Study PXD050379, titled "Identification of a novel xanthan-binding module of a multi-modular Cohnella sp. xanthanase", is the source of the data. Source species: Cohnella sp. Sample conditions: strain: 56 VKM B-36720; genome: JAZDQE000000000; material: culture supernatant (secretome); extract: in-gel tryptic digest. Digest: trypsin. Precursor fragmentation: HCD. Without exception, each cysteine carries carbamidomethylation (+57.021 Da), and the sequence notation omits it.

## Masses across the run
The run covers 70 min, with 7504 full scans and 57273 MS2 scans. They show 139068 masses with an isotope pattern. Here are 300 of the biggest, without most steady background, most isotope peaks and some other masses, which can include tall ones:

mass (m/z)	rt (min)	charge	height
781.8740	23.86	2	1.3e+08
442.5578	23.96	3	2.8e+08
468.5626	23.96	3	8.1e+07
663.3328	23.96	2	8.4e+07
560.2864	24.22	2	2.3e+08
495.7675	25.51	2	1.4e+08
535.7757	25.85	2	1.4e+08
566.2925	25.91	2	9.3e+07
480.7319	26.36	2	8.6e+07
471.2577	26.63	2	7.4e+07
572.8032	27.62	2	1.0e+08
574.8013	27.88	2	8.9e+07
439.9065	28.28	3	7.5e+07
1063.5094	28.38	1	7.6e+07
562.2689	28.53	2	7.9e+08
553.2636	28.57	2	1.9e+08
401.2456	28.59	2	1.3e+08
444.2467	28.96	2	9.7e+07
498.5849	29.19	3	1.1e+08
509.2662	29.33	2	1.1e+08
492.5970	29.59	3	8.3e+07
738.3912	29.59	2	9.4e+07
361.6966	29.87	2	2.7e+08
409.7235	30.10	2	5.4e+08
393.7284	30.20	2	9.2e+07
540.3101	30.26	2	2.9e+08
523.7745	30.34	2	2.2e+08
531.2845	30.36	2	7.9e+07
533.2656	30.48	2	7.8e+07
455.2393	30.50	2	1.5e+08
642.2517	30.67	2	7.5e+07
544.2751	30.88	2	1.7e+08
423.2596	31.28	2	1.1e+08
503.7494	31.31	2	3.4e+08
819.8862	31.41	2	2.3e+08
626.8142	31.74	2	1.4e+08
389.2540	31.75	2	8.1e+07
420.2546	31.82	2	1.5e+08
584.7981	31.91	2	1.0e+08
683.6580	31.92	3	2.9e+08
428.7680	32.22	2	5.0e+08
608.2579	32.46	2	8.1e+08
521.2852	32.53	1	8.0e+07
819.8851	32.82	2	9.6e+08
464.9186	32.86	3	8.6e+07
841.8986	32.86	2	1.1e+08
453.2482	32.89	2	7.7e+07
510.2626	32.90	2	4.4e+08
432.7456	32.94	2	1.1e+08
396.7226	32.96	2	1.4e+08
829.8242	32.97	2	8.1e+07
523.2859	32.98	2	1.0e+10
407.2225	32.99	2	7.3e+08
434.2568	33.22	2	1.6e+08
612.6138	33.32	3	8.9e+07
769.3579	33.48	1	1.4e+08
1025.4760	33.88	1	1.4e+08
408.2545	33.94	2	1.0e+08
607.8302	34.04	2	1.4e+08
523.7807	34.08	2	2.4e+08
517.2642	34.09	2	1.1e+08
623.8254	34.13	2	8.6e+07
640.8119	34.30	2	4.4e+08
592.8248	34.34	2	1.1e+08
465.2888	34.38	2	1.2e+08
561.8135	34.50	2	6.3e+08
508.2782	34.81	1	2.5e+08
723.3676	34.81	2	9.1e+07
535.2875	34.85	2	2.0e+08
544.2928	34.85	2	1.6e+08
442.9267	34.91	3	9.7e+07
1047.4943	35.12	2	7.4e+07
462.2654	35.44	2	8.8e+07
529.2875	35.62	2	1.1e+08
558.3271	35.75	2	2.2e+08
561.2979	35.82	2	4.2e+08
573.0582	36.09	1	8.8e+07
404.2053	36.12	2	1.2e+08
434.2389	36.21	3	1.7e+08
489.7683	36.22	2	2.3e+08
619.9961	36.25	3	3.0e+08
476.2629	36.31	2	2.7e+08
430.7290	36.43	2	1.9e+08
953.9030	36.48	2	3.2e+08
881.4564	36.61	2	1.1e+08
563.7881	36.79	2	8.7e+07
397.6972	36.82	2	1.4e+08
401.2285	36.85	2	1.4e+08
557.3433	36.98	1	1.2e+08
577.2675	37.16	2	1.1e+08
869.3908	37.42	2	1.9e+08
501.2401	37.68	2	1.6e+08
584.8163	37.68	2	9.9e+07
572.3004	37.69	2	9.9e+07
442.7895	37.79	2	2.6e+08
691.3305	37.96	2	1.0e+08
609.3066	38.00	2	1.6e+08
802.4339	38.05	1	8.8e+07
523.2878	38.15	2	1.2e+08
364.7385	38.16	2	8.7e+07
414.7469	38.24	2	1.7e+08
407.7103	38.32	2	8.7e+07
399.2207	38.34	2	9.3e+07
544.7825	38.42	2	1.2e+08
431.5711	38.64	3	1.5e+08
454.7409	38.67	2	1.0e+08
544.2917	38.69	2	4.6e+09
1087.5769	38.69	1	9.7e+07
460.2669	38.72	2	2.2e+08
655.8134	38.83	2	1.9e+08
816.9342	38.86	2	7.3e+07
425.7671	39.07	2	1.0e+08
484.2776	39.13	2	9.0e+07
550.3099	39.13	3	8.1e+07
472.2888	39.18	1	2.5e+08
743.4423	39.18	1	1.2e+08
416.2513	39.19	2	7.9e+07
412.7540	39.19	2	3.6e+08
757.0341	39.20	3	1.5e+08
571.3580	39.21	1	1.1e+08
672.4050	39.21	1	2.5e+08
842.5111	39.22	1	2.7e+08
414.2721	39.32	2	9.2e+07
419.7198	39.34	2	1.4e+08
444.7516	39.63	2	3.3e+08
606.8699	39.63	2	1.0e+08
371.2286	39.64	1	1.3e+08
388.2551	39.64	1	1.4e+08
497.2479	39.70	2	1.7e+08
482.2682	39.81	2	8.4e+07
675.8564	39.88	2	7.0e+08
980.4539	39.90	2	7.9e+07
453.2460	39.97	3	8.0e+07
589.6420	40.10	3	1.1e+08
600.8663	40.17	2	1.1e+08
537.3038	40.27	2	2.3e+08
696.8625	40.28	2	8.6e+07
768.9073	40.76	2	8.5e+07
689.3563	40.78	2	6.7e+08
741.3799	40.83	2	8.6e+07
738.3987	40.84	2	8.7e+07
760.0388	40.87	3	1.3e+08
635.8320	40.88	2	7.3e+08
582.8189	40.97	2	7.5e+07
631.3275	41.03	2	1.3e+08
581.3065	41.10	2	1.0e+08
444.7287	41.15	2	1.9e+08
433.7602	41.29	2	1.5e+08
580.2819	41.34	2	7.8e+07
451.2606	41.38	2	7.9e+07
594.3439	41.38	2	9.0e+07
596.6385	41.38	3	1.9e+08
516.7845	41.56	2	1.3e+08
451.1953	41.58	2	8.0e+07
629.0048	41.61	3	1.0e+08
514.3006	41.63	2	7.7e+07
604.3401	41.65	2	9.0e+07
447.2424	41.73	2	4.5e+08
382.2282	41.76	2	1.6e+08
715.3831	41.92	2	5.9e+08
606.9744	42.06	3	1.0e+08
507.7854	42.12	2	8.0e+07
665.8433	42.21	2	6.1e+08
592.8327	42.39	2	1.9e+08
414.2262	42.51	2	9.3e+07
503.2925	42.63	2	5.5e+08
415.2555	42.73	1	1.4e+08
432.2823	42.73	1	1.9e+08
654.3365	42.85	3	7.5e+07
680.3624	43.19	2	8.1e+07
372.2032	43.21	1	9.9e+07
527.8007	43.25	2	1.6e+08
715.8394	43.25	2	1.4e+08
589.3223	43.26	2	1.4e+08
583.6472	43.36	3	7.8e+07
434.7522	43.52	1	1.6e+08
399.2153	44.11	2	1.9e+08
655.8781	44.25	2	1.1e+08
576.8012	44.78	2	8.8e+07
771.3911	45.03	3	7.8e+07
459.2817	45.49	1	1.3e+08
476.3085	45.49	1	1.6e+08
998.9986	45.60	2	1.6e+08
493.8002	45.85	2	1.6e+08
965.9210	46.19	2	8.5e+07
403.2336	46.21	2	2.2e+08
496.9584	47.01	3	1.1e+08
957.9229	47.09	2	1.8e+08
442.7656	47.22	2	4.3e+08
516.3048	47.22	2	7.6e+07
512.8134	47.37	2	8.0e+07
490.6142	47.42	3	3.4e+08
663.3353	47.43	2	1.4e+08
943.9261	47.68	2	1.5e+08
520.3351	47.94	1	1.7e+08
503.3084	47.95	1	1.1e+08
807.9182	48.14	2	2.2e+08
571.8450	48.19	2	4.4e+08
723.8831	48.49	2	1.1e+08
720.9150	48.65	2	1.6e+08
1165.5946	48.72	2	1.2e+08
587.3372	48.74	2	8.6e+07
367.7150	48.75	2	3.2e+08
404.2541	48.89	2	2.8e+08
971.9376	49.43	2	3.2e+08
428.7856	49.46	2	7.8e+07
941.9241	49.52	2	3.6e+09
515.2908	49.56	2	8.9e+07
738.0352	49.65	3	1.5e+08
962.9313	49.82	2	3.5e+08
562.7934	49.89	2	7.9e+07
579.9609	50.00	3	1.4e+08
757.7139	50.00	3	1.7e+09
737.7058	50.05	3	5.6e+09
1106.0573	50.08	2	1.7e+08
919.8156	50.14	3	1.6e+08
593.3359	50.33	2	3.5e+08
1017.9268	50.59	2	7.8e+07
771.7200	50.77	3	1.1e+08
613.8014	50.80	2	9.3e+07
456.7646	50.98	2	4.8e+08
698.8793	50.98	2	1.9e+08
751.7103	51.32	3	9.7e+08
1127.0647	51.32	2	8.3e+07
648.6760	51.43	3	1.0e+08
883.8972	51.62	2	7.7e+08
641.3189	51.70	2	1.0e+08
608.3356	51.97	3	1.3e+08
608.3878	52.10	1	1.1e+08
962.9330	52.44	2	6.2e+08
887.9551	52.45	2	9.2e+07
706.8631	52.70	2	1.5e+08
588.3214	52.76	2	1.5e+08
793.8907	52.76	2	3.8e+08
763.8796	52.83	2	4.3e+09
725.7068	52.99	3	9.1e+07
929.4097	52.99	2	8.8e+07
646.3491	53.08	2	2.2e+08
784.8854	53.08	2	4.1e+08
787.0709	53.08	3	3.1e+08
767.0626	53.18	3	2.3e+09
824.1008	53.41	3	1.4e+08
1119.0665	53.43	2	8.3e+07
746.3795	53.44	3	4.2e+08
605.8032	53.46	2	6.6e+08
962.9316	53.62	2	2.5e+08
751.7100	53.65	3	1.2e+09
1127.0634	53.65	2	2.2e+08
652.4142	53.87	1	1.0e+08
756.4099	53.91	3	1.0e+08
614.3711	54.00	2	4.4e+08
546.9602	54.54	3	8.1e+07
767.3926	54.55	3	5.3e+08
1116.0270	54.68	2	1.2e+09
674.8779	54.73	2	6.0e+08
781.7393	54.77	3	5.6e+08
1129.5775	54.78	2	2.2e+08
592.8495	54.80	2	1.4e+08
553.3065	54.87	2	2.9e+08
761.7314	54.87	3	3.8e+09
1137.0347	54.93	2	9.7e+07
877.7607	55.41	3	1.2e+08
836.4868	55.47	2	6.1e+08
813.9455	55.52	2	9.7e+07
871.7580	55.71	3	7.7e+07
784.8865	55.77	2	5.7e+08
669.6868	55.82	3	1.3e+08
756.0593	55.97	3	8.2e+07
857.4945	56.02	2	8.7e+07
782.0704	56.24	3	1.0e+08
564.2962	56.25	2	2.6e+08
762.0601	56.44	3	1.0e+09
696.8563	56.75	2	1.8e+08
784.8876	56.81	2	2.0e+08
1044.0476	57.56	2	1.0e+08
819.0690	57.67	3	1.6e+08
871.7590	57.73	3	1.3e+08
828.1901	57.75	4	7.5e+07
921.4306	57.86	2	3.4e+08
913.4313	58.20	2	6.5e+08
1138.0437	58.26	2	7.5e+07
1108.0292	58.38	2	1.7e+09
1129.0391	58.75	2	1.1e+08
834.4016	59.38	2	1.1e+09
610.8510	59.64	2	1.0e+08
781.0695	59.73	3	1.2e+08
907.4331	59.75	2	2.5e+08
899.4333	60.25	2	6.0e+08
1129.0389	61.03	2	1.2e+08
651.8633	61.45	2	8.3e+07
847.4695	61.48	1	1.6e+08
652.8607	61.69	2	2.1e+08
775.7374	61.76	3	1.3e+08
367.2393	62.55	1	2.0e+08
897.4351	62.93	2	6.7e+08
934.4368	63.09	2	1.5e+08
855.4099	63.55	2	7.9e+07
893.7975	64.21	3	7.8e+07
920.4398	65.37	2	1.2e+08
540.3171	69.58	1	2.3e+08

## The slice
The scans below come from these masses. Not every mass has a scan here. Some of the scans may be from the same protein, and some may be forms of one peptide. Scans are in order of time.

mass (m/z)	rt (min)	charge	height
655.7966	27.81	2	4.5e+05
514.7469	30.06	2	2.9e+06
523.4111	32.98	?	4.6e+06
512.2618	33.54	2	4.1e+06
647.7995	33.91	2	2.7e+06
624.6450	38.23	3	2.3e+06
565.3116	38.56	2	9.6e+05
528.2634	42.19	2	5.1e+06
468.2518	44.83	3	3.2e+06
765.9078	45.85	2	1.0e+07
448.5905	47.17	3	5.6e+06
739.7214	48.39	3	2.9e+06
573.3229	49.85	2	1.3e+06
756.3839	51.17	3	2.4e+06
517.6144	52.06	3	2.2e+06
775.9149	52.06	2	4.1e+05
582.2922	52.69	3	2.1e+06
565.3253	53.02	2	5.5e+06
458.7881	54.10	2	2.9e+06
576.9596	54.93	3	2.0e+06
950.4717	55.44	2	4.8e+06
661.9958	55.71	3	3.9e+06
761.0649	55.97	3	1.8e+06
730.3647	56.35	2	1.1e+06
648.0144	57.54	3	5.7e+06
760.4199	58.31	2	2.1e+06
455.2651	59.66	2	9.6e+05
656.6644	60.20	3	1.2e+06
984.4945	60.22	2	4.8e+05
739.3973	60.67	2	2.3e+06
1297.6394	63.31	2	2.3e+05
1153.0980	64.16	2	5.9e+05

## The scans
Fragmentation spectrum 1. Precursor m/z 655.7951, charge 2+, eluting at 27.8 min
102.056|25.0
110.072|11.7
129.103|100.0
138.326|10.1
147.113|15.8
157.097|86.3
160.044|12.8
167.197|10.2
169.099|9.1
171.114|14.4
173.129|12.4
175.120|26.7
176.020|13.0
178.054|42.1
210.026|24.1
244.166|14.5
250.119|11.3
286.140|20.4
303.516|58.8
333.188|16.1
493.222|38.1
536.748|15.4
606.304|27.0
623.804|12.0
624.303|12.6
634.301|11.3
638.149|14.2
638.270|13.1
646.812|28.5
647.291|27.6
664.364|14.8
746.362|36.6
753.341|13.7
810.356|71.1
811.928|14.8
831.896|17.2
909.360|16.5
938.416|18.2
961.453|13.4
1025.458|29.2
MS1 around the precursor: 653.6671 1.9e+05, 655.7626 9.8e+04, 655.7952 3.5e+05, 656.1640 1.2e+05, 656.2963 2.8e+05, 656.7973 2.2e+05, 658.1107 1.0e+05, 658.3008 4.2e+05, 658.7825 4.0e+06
Peptide matches: {"GVESQGM(ox)ICSAR": 0.99}
Matched peaks:
mz,ion
102.056,imm. E
129.103,a2
157.097,b2
175.120,y1
286.140,b3
333.188,y3
493.222,y4
606.304,y5
647.291,precursor-NH3++
746.362,y7-CH4SO
753.341,y6
810.356,y7
938.416,y8
961.453,y9-CH4SO
1025.458,y9

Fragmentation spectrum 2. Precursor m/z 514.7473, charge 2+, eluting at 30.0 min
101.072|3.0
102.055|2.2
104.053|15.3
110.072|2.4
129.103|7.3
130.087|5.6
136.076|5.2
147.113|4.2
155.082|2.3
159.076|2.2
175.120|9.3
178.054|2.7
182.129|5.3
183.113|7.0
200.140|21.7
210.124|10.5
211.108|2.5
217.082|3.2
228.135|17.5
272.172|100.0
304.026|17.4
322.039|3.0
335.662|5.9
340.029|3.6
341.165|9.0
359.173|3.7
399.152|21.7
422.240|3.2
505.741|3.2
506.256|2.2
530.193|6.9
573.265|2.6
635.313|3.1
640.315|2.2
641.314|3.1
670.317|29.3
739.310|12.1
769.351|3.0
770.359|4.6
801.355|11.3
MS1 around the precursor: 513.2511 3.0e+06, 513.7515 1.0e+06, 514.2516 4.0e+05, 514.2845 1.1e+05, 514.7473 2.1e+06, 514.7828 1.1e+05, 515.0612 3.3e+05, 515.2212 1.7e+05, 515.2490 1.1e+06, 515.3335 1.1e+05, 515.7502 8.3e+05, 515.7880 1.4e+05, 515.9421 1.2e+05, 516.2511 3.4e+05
Peptide matches: {"QVMPGEDPR": 0.99}
Matched peaks:
mz,ion
101.072,a1
102.055,imm. E
104.053,imm. M
155.082,int. PG
175.120,y1
200.140,a2
210.124,b2-H2O
211.108,b2-NH3
228.135,b2
272.172,y2
335.662,y6++
341.165,b3-H2O
359.173,b3
399.152,int. PGED
505.741,precursor-H2O++
573.265,y5
670.317,y6
739.310,b7-H2O
801.355,y7

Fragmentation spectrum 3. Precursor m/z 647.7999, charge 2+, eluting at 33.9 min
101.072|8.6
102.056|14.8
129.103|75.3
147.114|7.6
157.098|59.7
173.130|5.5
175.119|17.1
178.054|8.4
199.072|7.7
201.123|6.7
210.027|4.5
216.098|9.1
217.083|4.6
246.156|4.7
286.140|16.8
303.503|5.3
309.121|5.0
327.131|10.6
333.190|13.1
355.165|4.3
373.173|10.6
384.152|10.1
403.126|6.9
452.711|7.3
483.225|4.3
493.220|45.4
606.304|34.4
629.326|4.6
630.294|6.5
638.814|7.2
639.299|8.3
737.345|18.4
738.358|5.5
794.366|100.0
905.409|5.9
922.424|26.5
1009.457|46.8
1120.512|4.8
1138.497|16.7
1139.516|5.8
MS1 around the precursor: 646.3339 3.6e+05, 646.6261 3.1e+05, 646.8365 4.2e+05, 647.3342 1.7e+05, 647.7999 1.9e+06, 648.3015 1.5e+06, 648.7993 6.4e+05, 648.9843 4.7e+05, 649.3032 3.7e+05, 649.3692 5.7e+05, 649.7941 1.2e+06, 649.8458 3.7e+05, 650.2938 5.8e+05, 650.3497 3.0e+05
Against scan 1, the neutral mass is about 15.99 Da lighter. Recurring here: scan 1's b2, b3, y1, y3, y4 and y5. Moved by the same mass: that scan's y6 to 737.345, y7 to 794.366, y8 to 922.424, y9 to 1009.457.
Peptide matches: {"GVESQGMICSAR": 0.99}
Matched peaks:
mz,ion
101.072,imm. Q
102.056,imm. E
129.103,a2
157.098,b2
175.119,y1
199.072,int. ES-H2O
216.098,int. SQ
217.083,int. ES
246.156,y2
286.140,b3
333.190,y3
355.165,b4-H2O
373.173,b4
452.711,y8-H2O++
483.225,b5-H2O
493.220,y4
606.304,y5
737.345,y6
794.366,y7
922.424,y8
1009.457,y9
1138.497,y10

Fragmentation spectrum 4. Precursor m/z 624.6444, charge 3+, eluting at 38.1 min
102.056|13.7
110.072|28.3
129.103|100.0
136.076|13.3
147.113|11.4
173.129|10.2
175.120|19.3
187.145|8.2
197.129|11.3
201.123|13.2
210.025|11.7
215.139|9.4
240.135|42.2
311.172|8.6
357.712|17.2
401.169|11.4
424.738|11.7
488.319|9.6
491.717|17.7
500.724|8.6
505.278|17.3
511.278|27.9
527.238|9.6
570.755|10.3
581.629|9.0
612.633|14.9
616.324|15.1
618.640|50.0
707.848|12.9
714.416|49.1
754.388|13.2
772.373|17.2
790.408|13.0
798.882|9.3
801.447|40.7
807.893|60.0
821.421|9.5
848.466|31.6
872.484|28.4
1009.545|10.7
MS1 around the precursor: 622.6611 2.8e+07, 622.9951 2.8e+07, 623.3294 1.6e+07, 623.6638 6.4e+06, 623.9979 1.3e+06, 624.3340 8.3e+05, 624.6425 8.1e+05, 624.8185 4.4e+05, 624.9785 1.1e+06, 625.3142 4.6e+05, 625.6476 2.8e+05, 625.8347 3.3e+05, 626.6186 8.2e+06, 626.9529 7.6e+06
Peptide matches: {"EKAEEFEHASPETVIR": 0.99}
Matched peaks:
mz,ion
102.056,a1
110.072,imm. H
173.129,int. TV-CO
175.120,y1
201.123,int. TV
240.135,b2-H2O
311.172,b3-H2O
357.712,y6++
488.319,y4
491.717,b8-H2O++
500.724,b8++
505.278,y9++
527.238,b9-H2O++
570.755,b10-H2O++
581.629,y15+++
618.640,precursor-H2O+++
707.848,y12++
714.416,y6
772.373,y13++
798.882,y14-H2O++
801.447,y7
807.893,y14++
872.484,y8
1009.545,y9

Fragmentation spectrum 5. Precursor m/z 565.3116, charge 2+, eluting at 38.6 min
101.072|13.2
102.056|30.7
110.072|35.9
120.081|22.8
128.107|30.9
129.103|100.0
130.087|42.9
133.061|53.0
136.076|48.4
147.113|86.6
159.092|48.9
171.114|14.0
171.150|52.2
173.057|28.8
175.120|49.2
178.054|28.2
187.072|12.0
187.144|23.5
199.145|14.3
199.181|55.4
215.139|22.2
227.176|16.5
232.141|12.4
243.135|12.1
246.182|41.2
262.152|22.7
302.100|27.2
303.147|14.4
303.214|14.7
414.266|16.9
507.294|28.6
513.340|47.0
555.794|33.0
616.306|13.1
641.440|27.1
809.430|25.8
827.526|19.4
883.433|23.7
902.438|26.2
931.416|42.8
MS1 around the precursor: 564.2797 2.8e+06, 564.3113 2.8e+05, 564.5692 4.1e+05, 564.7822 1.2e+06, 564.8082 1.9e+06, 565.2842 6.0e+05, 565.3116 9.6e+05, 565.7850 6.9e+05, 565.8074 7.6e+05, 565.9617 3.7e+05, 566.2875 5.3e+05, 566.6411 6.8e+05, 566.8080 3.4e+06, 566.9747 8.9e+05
Peptide matches: {"DGEWKGPIVK isolated at M+1": 0.99}
Matched peaks:
mz,ion
102.056,imm. E
129.103,y1-H2O
130.087,y1-NH3
147.113,y1
159.092,imm. W
173.057,b2
246.182,y2
302.100,b3
414.266,y7++
507.294,y9++
513.340,y5
555.794,precursor-H2O++
641.440,y6
827.526,y7
883.433,b8

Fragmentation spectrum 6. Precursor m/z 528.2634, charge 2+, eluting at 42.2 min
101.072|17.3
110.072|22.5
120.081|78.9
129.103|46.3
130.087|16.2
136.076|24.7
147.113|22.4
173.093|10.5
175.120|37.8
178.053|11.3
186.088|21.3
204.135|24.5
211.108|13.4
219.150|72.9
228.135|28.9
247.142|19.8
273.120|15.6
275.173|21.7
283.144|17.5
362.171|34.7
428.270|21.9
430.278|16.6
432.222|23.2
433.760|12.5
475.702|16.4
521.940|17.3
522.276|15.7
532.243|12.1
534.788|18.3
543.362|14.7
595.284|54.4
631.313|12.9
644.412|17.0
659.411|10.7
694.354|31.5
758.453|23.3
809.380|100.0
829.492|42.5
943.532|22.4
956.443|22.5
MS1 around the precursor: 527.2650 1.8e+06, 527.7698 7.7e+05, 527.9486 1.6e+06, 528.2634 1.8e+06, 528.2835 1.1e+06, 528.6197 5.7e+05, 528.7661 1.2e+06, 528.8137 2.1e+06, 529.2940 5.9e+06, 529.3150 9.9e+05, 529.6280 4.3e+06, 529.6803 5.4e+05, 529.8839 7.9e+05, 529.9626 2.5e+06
Peptide matches: {"VFDVYAGER": 0.99}
Matched peaks:
mz,ion
120.081,imm. F
136.076,imm. Y
175.120,y1
219.150,a2
247.142,b2
362.171,b3
432.222,y4
595.284,y5
694.354,y6
809.380,y7
956.443,y8

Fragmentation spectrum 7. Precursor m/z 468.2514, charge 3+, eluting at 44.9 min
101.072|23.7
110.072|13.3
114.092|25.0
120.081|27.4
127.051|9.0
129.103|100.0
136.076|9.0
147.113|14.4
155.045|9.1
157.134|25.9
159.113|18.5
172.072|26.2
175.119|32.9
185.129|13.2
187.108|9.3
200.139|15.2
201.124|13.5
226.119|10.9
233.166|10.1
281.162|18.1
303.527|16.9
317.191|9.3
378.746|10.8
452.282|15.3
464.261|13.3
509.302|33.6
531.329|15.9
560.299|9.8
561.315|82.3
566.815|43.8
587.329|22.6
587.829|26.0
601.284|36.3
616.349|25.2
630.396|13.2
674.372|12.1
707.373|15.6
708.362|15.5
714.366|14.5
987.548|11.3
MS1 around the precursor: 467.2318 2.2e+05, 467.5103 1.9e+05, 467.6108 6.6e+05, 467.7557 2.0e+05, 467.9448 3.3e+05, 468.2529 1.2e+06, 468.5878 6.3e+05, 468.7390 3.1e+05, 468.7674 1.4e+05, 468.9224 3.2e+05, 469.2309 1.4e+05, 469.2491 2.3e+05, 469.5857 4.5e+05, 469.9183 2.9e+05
Peptide matches: {"KELDDLQPFAAR": 0.99}
Matched peaks:
mz,ion
101.072,imm. Q
120.081,imm. F
175.119,y1
281.162,y5++
317.191,y3
464.261,y4
561.315,y5
601.284,b5
714.366,b6

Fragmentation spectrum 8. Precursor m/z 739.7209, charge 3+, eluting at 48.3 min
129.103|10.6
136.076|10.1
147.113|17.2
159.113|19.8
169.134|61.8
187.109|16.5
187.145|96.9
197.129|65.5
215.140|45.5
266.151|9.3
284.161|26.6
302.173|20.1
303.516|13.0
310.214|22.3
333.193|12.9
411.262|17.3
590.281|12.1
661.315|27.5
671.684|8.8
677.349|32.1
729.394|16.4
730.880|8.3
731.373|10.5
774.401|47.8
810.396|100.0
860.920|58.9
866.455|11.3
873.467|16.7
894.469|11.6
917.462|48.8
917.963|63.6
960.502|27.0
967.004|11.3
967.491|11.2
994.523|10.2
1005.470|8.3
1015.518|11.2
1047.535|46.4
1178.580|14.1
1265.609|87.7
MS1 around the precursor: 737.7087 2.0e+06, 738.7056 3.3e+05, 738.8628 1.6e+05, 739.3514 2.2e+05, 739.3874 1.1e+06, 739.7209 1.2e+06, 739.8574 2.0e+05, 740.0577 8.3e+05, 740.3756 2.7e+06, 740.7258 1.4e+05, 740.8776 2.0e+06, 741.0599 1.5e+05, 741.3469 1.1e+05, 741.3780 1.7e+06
Peptide matches: {"VSPLITPEEQAGQHGPELWK isolated at M+1": 0.90}
Matched peaks:
mz,ion
129.103,y1-H2O
147.113,y1
159.113,a2
187.109,b2
266.151,b3-H2O
284.161,b3
333.193,y2
677.349,y18+++
729.394,y6
866.455,y7
967.004,y17++
994.523,y8
1015.518,y18++

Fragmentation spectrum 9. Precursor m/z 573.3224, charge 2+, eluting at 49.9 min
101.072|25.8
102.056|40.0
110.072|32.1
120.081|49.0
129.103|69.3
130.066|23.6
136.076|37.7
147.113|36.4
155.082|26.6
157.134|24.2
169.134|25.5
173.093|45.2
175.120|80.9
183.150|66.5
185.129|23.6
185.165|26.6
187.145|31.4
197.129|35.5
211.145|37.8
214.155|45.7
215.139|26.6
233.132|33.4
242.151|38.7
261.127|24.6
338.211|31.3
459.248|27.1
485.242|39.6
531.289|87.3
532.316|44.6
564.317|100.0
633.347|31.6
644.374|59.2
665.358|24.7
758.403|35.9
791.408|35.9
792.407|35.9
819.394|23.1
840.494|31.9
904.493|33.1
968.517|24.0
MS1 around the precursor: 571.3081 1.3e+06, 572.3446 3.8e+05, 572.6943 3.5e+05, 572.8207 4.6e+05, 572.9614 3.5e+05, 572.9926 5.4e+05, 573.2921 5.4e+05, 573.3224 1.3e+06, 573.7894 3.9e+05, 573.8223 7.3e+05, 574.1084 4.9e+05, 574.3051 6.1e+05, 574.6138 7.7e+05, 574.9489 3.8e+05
Peptide matches: {"QLLM(ox)IGGLER": 0.50, "QLLM(ox)IGGIER": 0.50}
Matched peaks (best match):
mz,ion
101.072,a1
102.056,imm. E
175.120,y1
214.155,a2
242.151,b2
338.211,b3-NH3
485.242,b4-NH3
531.289,y5
564.317,precursor-H2O++
644.374,y6
791.408,y7
792.407,y7 13C
840.494,y8-CH4SO
904.493,y8

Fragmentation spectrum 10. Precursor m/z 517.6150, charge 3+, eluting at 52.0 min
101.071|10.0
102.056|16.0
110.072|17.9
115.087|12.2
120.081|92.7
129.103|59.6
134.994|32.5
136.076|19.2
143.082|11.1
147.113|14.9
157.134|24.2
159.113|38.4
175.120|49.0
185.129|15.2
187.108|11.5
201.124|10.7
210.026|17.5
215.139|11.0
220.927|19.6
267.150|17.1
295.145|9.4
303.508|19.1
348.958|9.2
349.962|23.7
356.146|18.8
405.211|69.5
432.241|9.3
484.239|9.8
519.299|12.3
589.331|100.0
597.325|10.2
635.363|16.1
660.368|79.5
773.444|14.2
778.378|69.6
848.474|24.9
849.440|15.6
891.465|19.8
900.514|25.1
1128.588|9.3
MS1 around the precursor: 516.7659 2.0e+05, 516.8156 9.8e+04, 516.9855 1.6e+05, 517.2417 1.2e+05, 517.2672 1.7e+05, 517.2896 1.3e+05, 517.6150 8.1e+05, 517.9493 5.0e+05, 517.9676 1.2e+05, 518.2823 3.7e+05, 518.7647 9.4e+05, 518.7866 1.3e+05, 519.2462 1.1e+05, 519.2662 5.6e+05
Peptide matches: {"FFKPEEIAALTER": 0.99}
Matched peaks:
mz,ion
102.056,imm. E
115.087,int. AA-CO
120.081,imm. F
143.082,int. AA
157.134,int. IA-CO
175.120,y1
185.129,int. IA
215.139,int. LT
267.150,a2
295.145,b2
356.146,int. PEE
405.211,y3
484.239,int. KPEE
589.331,y5
660.368,y6
773.444,y7
778.378,b6
891.465,b7
1128.588,y10

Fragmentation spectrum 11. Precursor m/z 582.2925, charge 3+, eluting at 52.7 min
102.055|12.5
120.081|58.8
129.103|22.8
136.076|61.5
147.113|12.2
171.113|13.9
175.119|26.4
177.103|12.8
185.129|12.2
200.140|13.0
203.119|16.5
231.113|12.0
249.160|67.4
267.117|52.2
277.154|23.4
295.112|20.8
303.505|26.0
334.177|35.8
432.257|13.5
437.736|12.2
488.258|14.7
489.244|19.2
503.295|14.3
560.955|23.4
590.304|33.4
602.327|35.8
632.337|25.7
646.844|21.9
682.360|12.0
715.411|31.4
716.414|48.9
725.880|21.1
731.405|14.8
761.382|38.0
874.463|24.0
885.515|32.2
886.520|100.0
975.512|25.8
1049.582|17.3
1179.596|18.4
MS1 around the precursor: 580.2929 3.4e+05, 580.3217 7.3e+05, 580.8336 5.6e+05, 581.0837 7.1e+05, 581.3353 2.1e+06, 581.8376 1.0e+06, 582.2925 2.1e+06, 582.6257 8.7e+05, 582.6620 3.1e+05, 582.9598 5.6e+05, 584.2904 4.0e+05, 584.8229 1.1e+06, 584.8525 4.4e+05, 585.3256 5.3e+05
Peptide matches: {"M(ox)FSALGFTLEEAKER": 0.99}
Matched peaks:
mz,ion
102.055,imm. E
120.081,imm. F
175.119,y1
231.113,b2-CH4SO
267.117,a2
295.112,b2
432.257,y3
437.736,y7++
488.258,y8++
503.295,y4
560.955,precursor-CH4SO+++
590.304,y10++
632.337,y5
646.844,y11++
682.360,y12++
725.880,y13++
761.382,y6
874.463,y7
975.512,y8
1179.596,y10
Likely interfering peptide: LYGLLLEQGR [z=2] - b2 277.154, b3 334.177, y4 489.244, y5 602.327, y6 715.411, y8 885.515

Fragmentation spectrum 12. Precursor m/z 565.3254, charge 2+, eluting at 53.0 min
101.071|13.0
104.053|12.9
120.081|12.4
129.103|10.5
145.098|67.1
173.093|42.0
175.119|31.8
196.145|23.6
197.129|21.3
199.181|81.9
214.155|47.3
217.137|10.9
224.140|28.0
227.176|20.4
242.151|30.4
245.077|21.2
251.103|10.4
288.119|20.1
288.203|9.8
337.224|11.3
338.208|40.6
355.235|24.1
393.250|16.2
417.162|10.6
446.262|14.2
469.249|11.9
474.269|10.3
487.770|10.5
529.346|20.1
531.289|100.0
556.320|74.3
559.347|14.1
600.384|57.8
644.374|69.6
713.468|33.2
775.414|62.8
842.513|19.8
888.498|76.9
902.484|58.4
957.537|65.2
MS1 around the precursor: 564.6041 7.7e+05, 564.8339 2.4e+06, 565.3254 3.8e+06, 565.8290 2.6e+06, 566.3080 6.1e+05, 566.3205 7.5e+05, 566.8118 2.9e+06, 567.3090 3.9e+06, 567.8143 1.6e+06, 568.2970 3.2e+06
Peptide matches: {"QLLMIGGLER": 0.50, "QLLMIGGIER": 0.50}
Matched peaks (best match):
mz,ion
101.071,a1
104.053,imm. M
175.119,y1
199.181,int. LL-CO
214.155,a2
224.140,b2-H2O
227.176,int. LL
242.151,b2
337.224,b3-H2O
338.208,b3-NH3
355.235,b3
469.249,b4-NH3
474.269,y4
531.289,y5
556.320,precursor-H2O++
644.374,y6
775.414,y7
888.498,y8

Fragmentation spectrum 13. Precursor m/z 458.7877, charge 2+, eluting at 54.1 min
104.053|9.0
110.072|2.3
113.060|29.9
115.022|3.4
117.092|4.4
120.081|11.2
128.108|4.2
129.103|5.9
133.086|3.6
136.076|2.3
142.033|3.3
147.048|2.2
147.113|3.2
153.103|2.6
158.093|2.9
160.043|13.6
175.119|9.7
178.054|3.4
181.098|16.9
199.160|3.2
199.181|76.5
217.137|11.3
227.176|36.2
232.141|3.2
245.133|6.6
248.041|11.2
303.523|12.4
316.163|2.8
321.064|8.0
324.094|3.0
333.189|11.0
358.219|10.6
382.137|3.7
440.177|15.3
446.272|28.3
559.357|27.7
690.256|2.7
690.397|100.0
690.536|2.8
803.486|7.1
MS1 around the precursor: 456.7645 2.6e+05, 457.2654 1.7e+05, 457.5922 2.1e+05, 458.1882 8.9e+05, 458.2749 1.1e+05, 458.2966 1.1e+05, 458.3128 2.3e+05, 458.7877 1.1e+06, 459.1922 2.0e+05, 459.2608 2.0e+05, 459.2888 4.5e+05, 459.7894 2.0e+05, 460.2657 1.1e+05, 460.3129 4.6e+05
Peptide matches: {"LIMLLTGR": 0.99}
Matched peaks:
mz,ion
104.053,imm. M
158.093,y1-NH3
175.119,y1
199.181,a2
217.137,int. IM-CO
227.176,b2
232.141,y2
245.133,int. IM
316.163,y3-NH3
333.189,y3
358.219,b3
446.272,y4
559.357,y5
690.397,y6
803.486,y7

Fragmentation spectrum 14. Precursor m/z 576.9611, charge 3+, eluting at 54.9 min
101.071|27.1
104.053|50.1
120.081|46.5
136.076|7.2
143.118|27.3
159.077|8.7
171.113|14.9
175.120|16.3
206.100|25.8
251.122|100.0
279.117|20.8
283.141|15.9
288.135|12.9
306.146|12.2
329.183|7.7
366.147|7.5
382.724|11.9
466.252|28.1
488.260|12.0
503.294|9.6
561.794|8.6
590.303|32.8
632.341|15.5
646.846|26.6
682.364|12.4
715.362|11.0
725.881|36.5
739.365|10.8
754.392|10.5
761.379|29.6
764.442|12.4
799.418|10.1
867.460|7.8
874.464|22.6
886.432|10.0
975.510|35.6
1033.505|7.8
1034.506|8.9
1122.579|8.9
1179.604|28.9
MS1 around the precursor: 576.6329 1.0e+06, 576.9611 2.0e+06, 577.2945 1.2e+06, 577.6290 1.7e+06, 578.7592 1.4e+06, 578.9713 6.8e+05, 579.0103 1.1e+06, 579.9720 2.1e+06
Compared with scan 11, this peptide measures about 15.99 Da lighter. Shared peaks include that scan's y7, y8, y8++, y10, y10++, y11++, y12++ and y13++. Shifted by that mass: that scan's b2 to 279.117.
Peptide matches: {"MFSALGFTLEEAKER": 0.99}
Matched peaks:
mz,ion
104.053,imm. M
120.081,imm. F
143.118,int. LG-CO
159.077,int. SA
171.113,int. LG
175.120,y1
251.122,a2
279.117,b2
288.135,int. FSA-H2O
306.146,int. FSA
329.183,int. EAK
366.147,b3
488.260,y8++
503.294,y4
561.794,y9++
590.303,y10++
632.341,y5
646.846,y11++
682.364,y12++
725.881,y13++
761.379,y6
799.418,y14++
874.464,y7
975.510,y8
1122.579,y9
1179.604,y10

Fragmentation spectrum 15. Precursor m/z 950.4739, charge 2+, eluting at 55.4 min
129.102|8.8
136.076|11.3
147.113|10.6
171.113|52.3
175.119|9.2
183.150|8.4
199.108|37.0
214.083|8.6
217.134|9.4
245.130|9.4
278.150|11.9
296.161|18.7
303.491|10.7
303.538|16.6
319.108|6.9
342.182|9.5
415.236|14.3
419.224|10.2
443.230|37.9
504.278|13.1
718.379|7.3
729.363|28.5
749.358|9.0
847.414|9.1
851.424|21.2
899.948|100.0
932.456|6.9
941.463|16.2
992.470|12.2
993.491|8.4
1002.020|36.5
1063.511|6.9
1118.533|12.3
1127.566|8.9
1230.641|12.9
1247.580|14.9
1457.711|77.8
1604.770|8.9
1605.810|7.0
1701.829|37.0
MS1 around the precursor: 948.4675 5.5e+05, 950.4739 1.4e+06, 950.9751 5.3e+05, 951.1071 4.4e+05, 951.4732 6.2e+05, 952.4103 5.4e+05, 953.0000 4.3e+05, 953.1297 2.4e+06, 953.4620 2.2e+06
Peptide matches: {"TPPFPIEDGVEVDESLR": 0.99}
Matched peaks:
mz,ion
171.113,a2
175.119,y1
199.108,b2
217.134,int. PF-CO
245.130,int. PF
278.150,b3-H2O
296.161,b3
342.182,int. PPF
415.236,a4
443.230,b4
504.278,y4
718.379,y6
729.363,y13++
847.414,y7
851.424,y15++
899.948,y16++
941.463,precursor-H2O++
1118.533,y10
1247.580,y11
1457.711,y13
1604.770,y14
1701.829,y15

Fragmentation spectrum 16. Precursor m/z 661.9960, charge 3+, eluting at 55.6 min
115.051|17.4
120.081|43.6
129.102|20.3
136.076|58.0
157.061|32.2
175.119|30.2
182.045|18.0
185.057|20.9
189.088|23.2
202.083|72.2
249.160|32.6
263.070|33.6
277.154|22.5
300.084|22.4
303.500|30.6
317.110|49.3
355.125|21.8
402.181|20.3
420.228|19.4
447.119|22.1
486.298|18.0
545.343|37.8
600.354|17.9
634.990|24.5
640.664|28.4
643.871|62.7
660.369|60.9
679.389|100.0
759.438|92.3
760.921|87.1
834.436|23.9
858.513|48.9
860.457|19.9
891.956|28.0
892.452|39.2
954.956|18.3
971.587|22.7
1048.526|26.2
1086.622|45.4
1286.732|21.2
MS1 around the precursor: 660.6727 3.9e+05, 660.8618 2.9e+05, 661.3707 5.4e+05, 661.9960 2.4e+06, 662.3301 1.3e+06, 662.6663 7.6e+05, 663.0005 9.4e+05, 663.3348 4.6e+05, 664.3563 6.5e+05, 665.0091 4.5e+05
Peptide matches: {"SNDM(ox)YASIDLVVDKLER": 0.99}
Matched peaks:
mz,ion
136.076,imm. Y
175.119,y1
185.057,b2-NH3
202.083,b2
263.070,int. DM(ox)
300.084,b3-NH3
317.110,b3
447.119,b4-NH3
486.298,y8++
545.343,y4
600.354,y10++
640.664,precursor-CH4SO+++
643.871,y11++
660.369,y5
679.389,y12++
759.438,y6
760.921,y13++
834.436,y14++
858.513,y7
891.956,y15++
892.452,y15++ 13C
971.587,y8
1086.622,y9
1286.732,y11

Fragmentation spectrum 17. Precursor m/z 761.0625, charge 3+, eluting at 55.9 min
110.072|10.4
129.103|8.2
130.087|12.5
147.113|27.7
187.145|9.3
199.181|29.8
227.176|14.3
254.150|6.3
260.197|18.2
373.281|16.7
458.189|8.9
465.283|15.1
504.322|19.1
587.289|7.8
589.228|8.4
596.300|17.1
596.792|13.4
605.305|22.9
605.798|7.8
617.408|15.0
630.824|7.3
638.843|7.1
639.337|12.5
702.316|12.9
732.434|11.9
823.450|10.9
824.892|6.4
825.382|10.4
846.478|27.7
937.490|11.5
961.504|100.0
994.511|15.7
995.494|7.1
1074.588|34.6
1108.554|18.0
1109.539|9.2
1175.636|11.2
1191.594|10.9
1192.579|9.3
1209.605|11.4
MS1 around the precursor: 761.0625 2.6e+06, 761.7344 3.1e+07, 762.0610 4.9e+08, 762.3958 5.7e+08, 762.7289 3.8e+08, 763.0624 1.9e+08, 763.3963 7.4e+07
Peptide matches: none found
Part of the spectrum fits: IITHPNFNGNTLDNDIMLIK [z=3] - y1 147.113, b2 227.176, y2 260.197, y3 373.281, b4 465.283, y4 504.322, y5 617.408, y6 732.434, b7 823.450, y7 846.478, b8 937.490, y8 961.504, b9 994.511, y9 1074.588, b10 1108.554, y10 1175.636, b11 1209.605

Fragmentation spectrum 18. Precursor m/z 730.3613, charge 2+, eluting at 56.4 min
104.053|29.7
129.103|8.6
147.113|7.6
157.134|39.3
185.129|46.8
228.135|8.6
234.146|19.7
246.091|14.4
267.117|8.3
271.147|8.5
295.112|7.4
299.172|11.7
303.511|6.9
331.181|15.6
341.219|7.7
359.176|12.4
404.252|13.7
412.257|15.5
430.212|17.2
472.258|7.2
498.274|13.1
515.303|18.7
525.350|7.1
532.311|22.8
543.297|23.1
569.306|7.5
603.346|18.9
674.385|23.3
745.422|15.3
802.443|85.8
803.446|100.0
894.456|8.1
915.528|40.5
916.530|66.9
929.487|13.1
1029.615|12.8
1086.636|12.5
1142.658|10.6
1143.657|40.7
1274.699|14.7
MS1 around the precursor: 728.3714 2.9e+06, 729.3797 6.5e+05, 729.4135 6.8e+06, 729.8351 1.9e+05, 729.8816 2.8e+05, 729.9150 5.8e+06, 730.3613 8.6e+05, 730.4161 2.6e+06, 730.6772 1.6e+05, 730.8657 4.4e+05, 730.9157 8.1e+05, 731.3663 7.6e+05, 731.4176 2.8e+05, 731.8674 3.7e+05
Relative to scan 11, the neutral mass is about 285.15 Da lighter. Recurring here: that scan's b2. Moved by the same mass: that scan's y3 to 147.113 (y1 here), y10 to 894.456 (y8 here).
Peptide matches: {"M(ox)FSALGFTLEEAK": 0.90}
Matched peaks:
mz,ion
104.053,imm. M
129.103,y1-H2O
147.113,y1
267.117,a2
295.112,b2
894.456,y8

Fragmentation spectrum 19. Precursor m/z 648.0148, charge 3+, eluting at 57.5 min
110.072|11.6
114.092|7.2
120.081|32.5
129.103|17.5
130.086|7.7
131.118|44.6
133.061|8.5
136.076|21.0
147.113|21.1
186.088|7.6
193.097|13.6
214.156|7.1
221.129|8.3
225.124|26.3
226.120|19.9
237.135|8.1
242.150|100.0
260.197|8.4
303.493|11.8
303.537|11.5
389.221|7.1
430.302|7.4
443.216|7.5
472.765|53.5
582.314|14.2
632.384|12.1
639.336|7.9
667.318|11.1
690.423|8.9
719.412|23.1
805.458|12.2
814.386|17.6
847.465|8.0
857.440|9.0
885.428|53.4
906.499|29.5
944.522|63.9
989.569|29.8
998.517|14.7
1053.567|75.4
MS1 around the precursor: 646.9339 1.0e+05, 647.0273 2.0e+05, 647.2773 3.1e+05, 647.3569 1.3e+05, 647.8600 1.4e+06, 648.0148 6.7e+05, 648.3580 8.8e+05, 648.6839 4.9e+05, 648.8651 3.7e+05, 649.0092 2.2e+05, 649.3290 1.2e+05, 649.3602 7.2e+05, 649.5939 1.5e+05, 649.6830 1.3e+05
Peptide matches: {"VHPGEFFALPQSPQLFK": 0.99}
Matched peaks:
mz,ion
110.072,imm. H
120.081,imm. F
129.103,y1-H2O
130.086,y1-NH3
147.113,y1
226.120,int. PQ
237.135,b2
443.216,b8++
472.765,y8++
632.384,y5
667.318,b6
719.412,y6
814.386,b7
847.465,y7
885.428,b8
944.522,y8
998.517,b9
Likely interfering peptide: LQFTDLM(ox)GIIK [z=2] - b2 242.150, y2 260.197, b3 389.221, y4 430.302, y6 690.423, y8 906.499, y9 1053.567

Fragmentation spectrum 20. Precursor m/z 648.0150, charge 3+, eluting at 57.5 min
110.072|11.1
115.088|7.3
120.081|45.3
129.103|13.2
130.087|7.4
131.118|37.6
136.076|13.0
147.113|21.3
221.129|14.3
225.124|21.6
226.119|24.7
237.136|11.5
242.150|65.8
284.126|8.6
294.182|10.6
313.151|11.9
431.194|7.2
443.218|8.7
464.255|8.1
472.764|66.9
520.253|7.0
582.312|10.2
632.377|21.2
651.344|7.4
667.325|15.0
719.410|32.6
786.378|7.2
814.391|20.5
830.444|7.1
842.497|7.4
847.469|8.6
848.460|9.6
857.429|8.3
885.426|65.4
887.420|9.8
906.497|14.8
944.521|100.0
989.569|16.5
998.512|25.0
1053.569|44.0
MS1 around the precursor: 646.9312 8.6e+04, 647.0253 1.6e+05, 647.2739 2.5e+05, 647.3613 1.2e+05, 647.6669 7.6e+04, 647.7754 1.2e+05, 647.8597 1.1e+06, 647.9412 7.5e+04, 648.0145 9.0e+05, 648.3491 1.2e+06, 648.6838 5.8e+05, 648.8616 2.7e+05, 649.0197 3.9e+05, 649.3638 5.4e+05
Same precursor as scan 19 and at about the same time. The peaks in common include that scan's b8++, b9, y1, y5, y6, y7, y8 and y8++.
Peptide matches: {"VHPGEFFALPQSPQLFK": 0.99}
Matched peaks:
mz,ion
110.072,imm. H
120.081,imm. F
129.103,y1-H2O
130.087,y1-NH3
147.113,y1
226.119,int. PQ
237.136,b2
242.150,int. QL
284.126,int. PGE
294.182,y2
313.151,int. PQS
431.194,int. PGEF
443.218,b8++
464.255,y8-NH3++
472.764,y8++
520.253,b5
632.377,y5
651.344,int. PQSPQL
667.325,b6
719.410,y6
814.391,b7
830.444,y7-NH3
847.469,y7
857.429,a8
885.426,b8
944.521,y8
998.512,b9

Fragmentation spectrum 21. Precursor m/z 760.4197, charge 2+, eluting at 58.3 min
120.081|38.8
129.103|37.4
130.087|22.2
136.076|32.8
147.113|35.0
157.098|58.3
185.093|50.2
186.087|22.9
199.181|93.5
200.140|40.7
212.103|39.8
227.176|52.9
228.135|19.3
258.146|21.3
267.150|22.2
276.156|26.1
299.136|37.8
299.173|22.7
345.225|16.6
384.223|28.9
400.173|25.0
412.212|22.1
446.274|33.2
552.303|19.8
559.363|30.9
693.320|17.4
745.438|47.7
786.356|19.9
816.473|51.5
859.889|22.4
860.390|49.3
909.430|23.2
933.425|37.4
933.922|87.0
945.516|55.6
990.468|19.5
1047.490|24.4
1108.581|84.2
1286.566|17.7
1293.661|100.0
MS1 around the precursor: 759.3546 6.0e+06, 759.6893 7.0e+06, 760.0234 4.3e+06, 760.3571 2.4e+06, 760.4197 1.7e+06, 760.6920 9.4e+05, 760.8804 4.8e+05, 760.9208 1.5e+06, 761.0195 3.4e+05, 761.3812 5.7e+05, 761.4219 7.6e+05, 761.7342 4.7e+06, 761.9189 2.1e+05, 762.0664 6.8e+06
Peptide matches: {"ILGQYEAWITGIR": 0.99}
Matched peaks:
mz,ion
136.076,imm. Y
199.181,a2
227.176,b2
299.173,int. LGQ
345.225,y3
446.274,y4
559.363,y5
745.438,y6
816.473,y7
945.516,y8
1108.581,y9
1293.661,y11

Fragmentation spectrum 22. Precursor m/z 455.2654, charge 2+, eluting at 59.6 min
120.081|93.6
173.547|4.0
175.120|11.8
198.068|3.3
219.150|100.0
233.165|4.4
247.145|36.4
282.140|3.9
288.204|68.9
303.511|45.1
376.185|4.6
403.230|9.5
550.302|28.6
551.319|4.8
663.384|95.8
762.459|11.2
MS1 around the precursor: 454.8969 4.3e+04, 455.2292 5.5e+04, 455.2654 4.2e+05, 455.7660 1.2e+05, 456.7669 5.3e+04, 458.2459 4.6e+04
Peptide matches: {"FVLFDLR": 0.99}
Matched peaks:
mz,ion
120.081,imm. F
175.120,y1
219.150,a2
247.145,b2
288.204,y2
403.230,y3
550.302,y4
663.384,y5
762.459,y6

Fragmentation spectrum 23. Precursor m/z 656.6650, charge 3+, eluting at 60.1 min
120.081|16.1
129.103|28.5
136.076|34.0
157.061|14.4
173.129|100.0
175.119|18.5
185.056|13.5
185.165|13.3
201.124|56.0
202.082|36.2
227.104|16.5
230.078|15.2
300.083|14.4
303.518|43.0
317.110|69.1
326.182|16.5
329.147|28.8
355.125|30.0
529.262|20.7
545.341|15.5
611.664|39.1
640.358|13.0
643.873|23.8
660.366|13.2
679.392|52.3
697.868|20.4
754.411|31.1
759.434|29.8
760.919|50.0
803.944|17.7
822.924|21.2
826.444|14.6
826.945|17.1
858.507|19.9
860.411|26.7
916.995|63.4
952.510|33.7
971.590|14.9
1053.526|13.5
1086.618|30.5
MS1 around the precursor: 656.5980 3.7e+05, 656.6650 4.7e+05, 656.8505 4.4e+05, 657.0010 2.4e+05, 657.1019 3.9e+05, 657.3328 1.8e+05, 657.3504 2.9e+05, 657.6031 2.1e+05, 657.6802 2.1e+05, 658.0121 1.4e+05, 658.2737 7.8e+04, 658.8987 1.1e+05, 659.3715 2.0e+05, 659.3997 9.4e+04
Against scan 16, the neutral mass is about 15.99 Da lighter. Shared peaks include that scan's y5, y6, y7, y8, y9, y11++, y12++ and y13++. Moved by the same mass, divided by the ion's charge: that scan's y14++ to 826.444.
Peptide matches: {"SNDMYASIDLVVDKLER": 0.99}
Matched peaks:
mz,ion
136.076,imm. Y
175.119,y1
185.056,b2-NH3
202.082,b2
300.083,b3-NH3
317.110,b3
545.341,y4
643.873,y11++
660.366,y5
679.392,y12++
759.434,y6
760.919,y13++
826.444,y14++
826.945,y14++ 13C
858.507,y7
971.590,y8
1086.618,y9

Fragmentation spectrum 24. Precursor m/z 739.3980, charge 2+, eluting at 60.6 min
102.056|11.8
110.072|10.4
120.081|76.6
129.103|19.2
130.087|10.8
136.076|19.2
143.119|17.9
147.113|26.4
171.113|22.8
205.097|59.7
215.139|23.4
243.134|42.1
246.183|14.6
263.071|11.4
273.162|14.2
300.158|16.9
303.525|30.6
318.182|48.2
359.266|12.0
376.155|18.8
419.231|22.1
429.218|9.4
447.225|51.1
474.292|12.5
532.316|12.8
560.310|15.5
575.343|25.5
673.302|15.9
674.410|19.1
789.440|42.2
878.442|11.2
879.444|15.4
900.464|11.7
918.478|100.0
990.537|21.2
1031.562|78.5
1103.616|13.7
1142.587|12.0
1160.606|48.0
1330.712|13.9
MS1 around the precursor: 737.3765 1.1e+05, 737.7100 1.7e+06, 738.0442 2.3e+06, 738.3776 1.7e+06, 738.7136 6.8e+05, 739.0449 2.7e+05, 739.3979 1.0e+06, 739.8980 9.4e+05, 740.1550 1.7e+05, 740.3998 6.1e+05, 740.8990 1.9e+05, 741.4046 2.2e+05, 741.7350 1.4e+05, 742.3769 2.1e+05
Peptide matches: {"FGLEIEDVTDIVK": 0.99}
Matched peaks:
mz,ion
102.056,imm. E
120.081,imm. F
129.103,y1-H2O
130.087,y1-NH3
143.119,int. GL-CO
147.113,y1
171.113,int. GL
205.097,b2
215.139,int. LE-CO
243.134,int. LE
246.183,y2
300.158,int. GLE
318.182,b3
359.266,y3
419.231,a4
429.218,b4-H2O
447.225,b4
474.292,y4
532.316,a5
560.310,b5
575.343,y5
674.410,y6
789.440,y7
900.464,y8-H2O
918.478,y8
1031.562,y9
1142.587,y10-H2O
1160.606,y10
1330.712,y12

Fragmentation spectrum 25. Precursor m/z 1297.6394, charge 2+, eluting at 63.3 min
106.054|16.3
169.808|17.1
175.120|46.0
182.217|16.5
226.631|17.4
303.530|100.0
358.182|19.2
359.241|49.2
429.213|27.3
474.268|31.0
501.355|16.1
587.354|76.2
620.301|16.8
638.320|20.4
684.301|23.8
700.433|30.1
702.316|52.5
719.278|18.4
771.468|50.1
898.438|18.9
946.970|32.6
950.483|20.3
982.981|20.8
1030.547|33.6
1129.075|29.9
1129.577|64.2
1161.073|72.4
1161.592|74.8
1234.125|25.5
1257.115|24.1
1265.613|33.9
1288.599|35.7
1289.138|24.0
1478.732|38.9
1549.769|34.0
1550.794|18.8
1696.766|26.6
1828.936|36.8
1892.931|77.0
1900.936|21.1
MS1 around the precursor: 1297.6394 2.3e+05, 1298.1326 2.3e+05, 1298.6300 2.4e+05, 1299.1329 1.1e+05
Peptide matches: no reliable match

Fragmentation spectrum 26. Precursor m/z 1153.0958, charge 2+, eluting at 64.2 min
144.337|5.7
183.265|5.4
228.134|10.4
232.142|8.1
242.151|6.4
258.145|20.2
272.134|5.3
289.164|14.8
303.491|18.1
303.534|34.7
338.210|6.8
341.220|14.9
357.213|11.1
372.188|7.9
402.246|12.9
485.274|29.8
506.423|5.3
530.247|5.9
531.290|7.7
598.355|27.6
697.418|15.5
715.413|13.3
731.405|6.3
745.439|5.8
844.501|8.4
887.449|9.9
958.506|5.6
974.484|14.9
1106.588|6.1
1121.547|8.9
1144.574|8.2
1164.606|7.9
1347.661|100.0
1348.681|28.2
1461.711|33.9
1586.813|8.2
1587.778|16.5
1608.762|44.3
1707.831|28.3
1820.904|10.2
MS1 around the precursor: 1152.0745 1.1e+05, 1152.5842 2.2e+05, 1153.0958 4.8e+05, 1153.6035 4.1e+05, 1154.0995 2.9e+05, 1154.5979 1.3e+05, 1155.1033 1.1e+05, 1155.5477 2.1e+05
Peptide matches: {"SGIVQIVFNPEFSGDALELGGR": 0.99}
Matched peaks:
mz,ion
228.134,int. VQ
232.142,y2
242.151,int. QI
258.145,b3
272.134,y3-NH3
289.164,y3
341.220,int. IVQ
357.213,b4
402.246,y4
485.274,b5
531.290,y5
598.355,b6
697.418,b7
715.413,y7
844.501,b8
887.449,y9
974.484,y10
1121.547,y11
1144.574,precursor-NH3++
1347.661,y13
1461.711,y14
1608.762,y15
1707.831,y16
1820.904,y17

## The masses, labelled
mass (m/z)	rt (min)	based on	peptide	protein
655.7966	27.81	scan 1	GVESQGM(ox)ICSAR	pheT
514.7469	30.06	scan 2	QVMPGEDPR	cysH
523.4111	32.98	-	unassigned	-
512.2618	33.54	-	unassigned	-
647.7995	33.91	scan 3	GVESQGMICSAR	pheT
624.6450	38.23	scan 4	EKAEEFEHASPETVIR	cysH
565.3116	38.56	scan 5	DGEWKGPIVK isolated at M+1	aspS
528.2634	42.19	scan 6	VFDVYAGER	pheT
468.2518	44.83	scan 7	KELDDLQPFAAR	aspS
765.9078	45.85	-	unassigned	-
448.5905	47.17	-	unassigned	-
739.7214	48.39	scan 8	VSPLITPEEQAGQHGPELWK isolated at M+1	cysH
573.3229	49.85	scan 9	QLLM(ox)IGGLER (I or L uncertain)	aspS
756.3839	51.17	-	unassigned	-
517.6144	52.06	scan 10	FFKPEEIAALTER	a variant or close relative of aspS
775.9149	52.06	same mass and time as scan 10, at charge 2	FFKPEEIAALTER	a variant or close relative of aspS
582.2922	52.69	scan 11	M(ox)FSALGFTLEEAKER	aspS
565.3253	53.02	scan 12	QLLMIGGLER (I or L uncertain)	aspS
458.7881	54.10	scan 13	LIMLLTGR	aspS
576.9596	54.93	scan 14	MFSALGFTLEEAKER	aspS
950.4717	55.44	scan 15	TPPFPIEDGVEVDESLR	aspS
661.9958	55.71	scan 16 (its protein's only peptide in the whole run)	SNDM(ox)YASIDLVVDKLER	raiA (rests on one peptide)
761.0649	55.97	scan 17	unassigned	-
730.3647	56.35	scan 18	M(ox)FSALGFTLEEAK	aspS
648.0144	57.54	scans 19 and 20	VHPGEFFALPQSPQLFK	aspS
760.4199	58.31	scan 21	ILGQYEAWITGIR	cysH
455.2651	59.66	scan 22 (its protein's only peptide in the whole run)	FVLFDLR	Iron ABC transporter permease (A0ABT6TAL8) (rests on one peptide)
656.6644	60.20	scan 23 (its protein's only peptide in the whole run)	SNDMYASIDLVVDKLER	raiA (rests on one peptide)
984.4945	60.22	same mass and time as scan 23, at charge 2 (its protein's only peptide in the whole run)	SNDMYASIDLVVDKLER	raiA (rests on one peptide)
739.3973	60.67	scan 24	FGLEIEDVTDIVK	aspS
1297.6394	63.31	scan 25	unassigned	-
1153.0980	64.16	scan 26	SGIVQIVFNPEFSGDALELGGR	aspS

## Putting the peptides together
- Scans 1, 3 and 6: 2 peptides of Phenylalanine--tRNA ligase beta subunit (pheT, A0ABT6TCS7, Cohnella hashimotonis). These scans cover residues 113-124 and 762-770 of its 817 residues.
- Scans 2, 4, 8 and 21: 4 peptides of Adenosine 5'-phosphosulfate reductase (cysH, A0ABT6T9C4, Cohnella hashimotonis). These scans cover residues 12-27, 92-111, 129-141 and 206-214 of its 230 residues.
- Scans 5, 7, 9, 10, 11, 12, 13, 14, 15, 18, 19, 20, 24 and 26: 11 peptides of Aspartate--tRNA ligase (aspS, A0ABT6TDL2, Cohnella hashimotonis) or of its close relatives.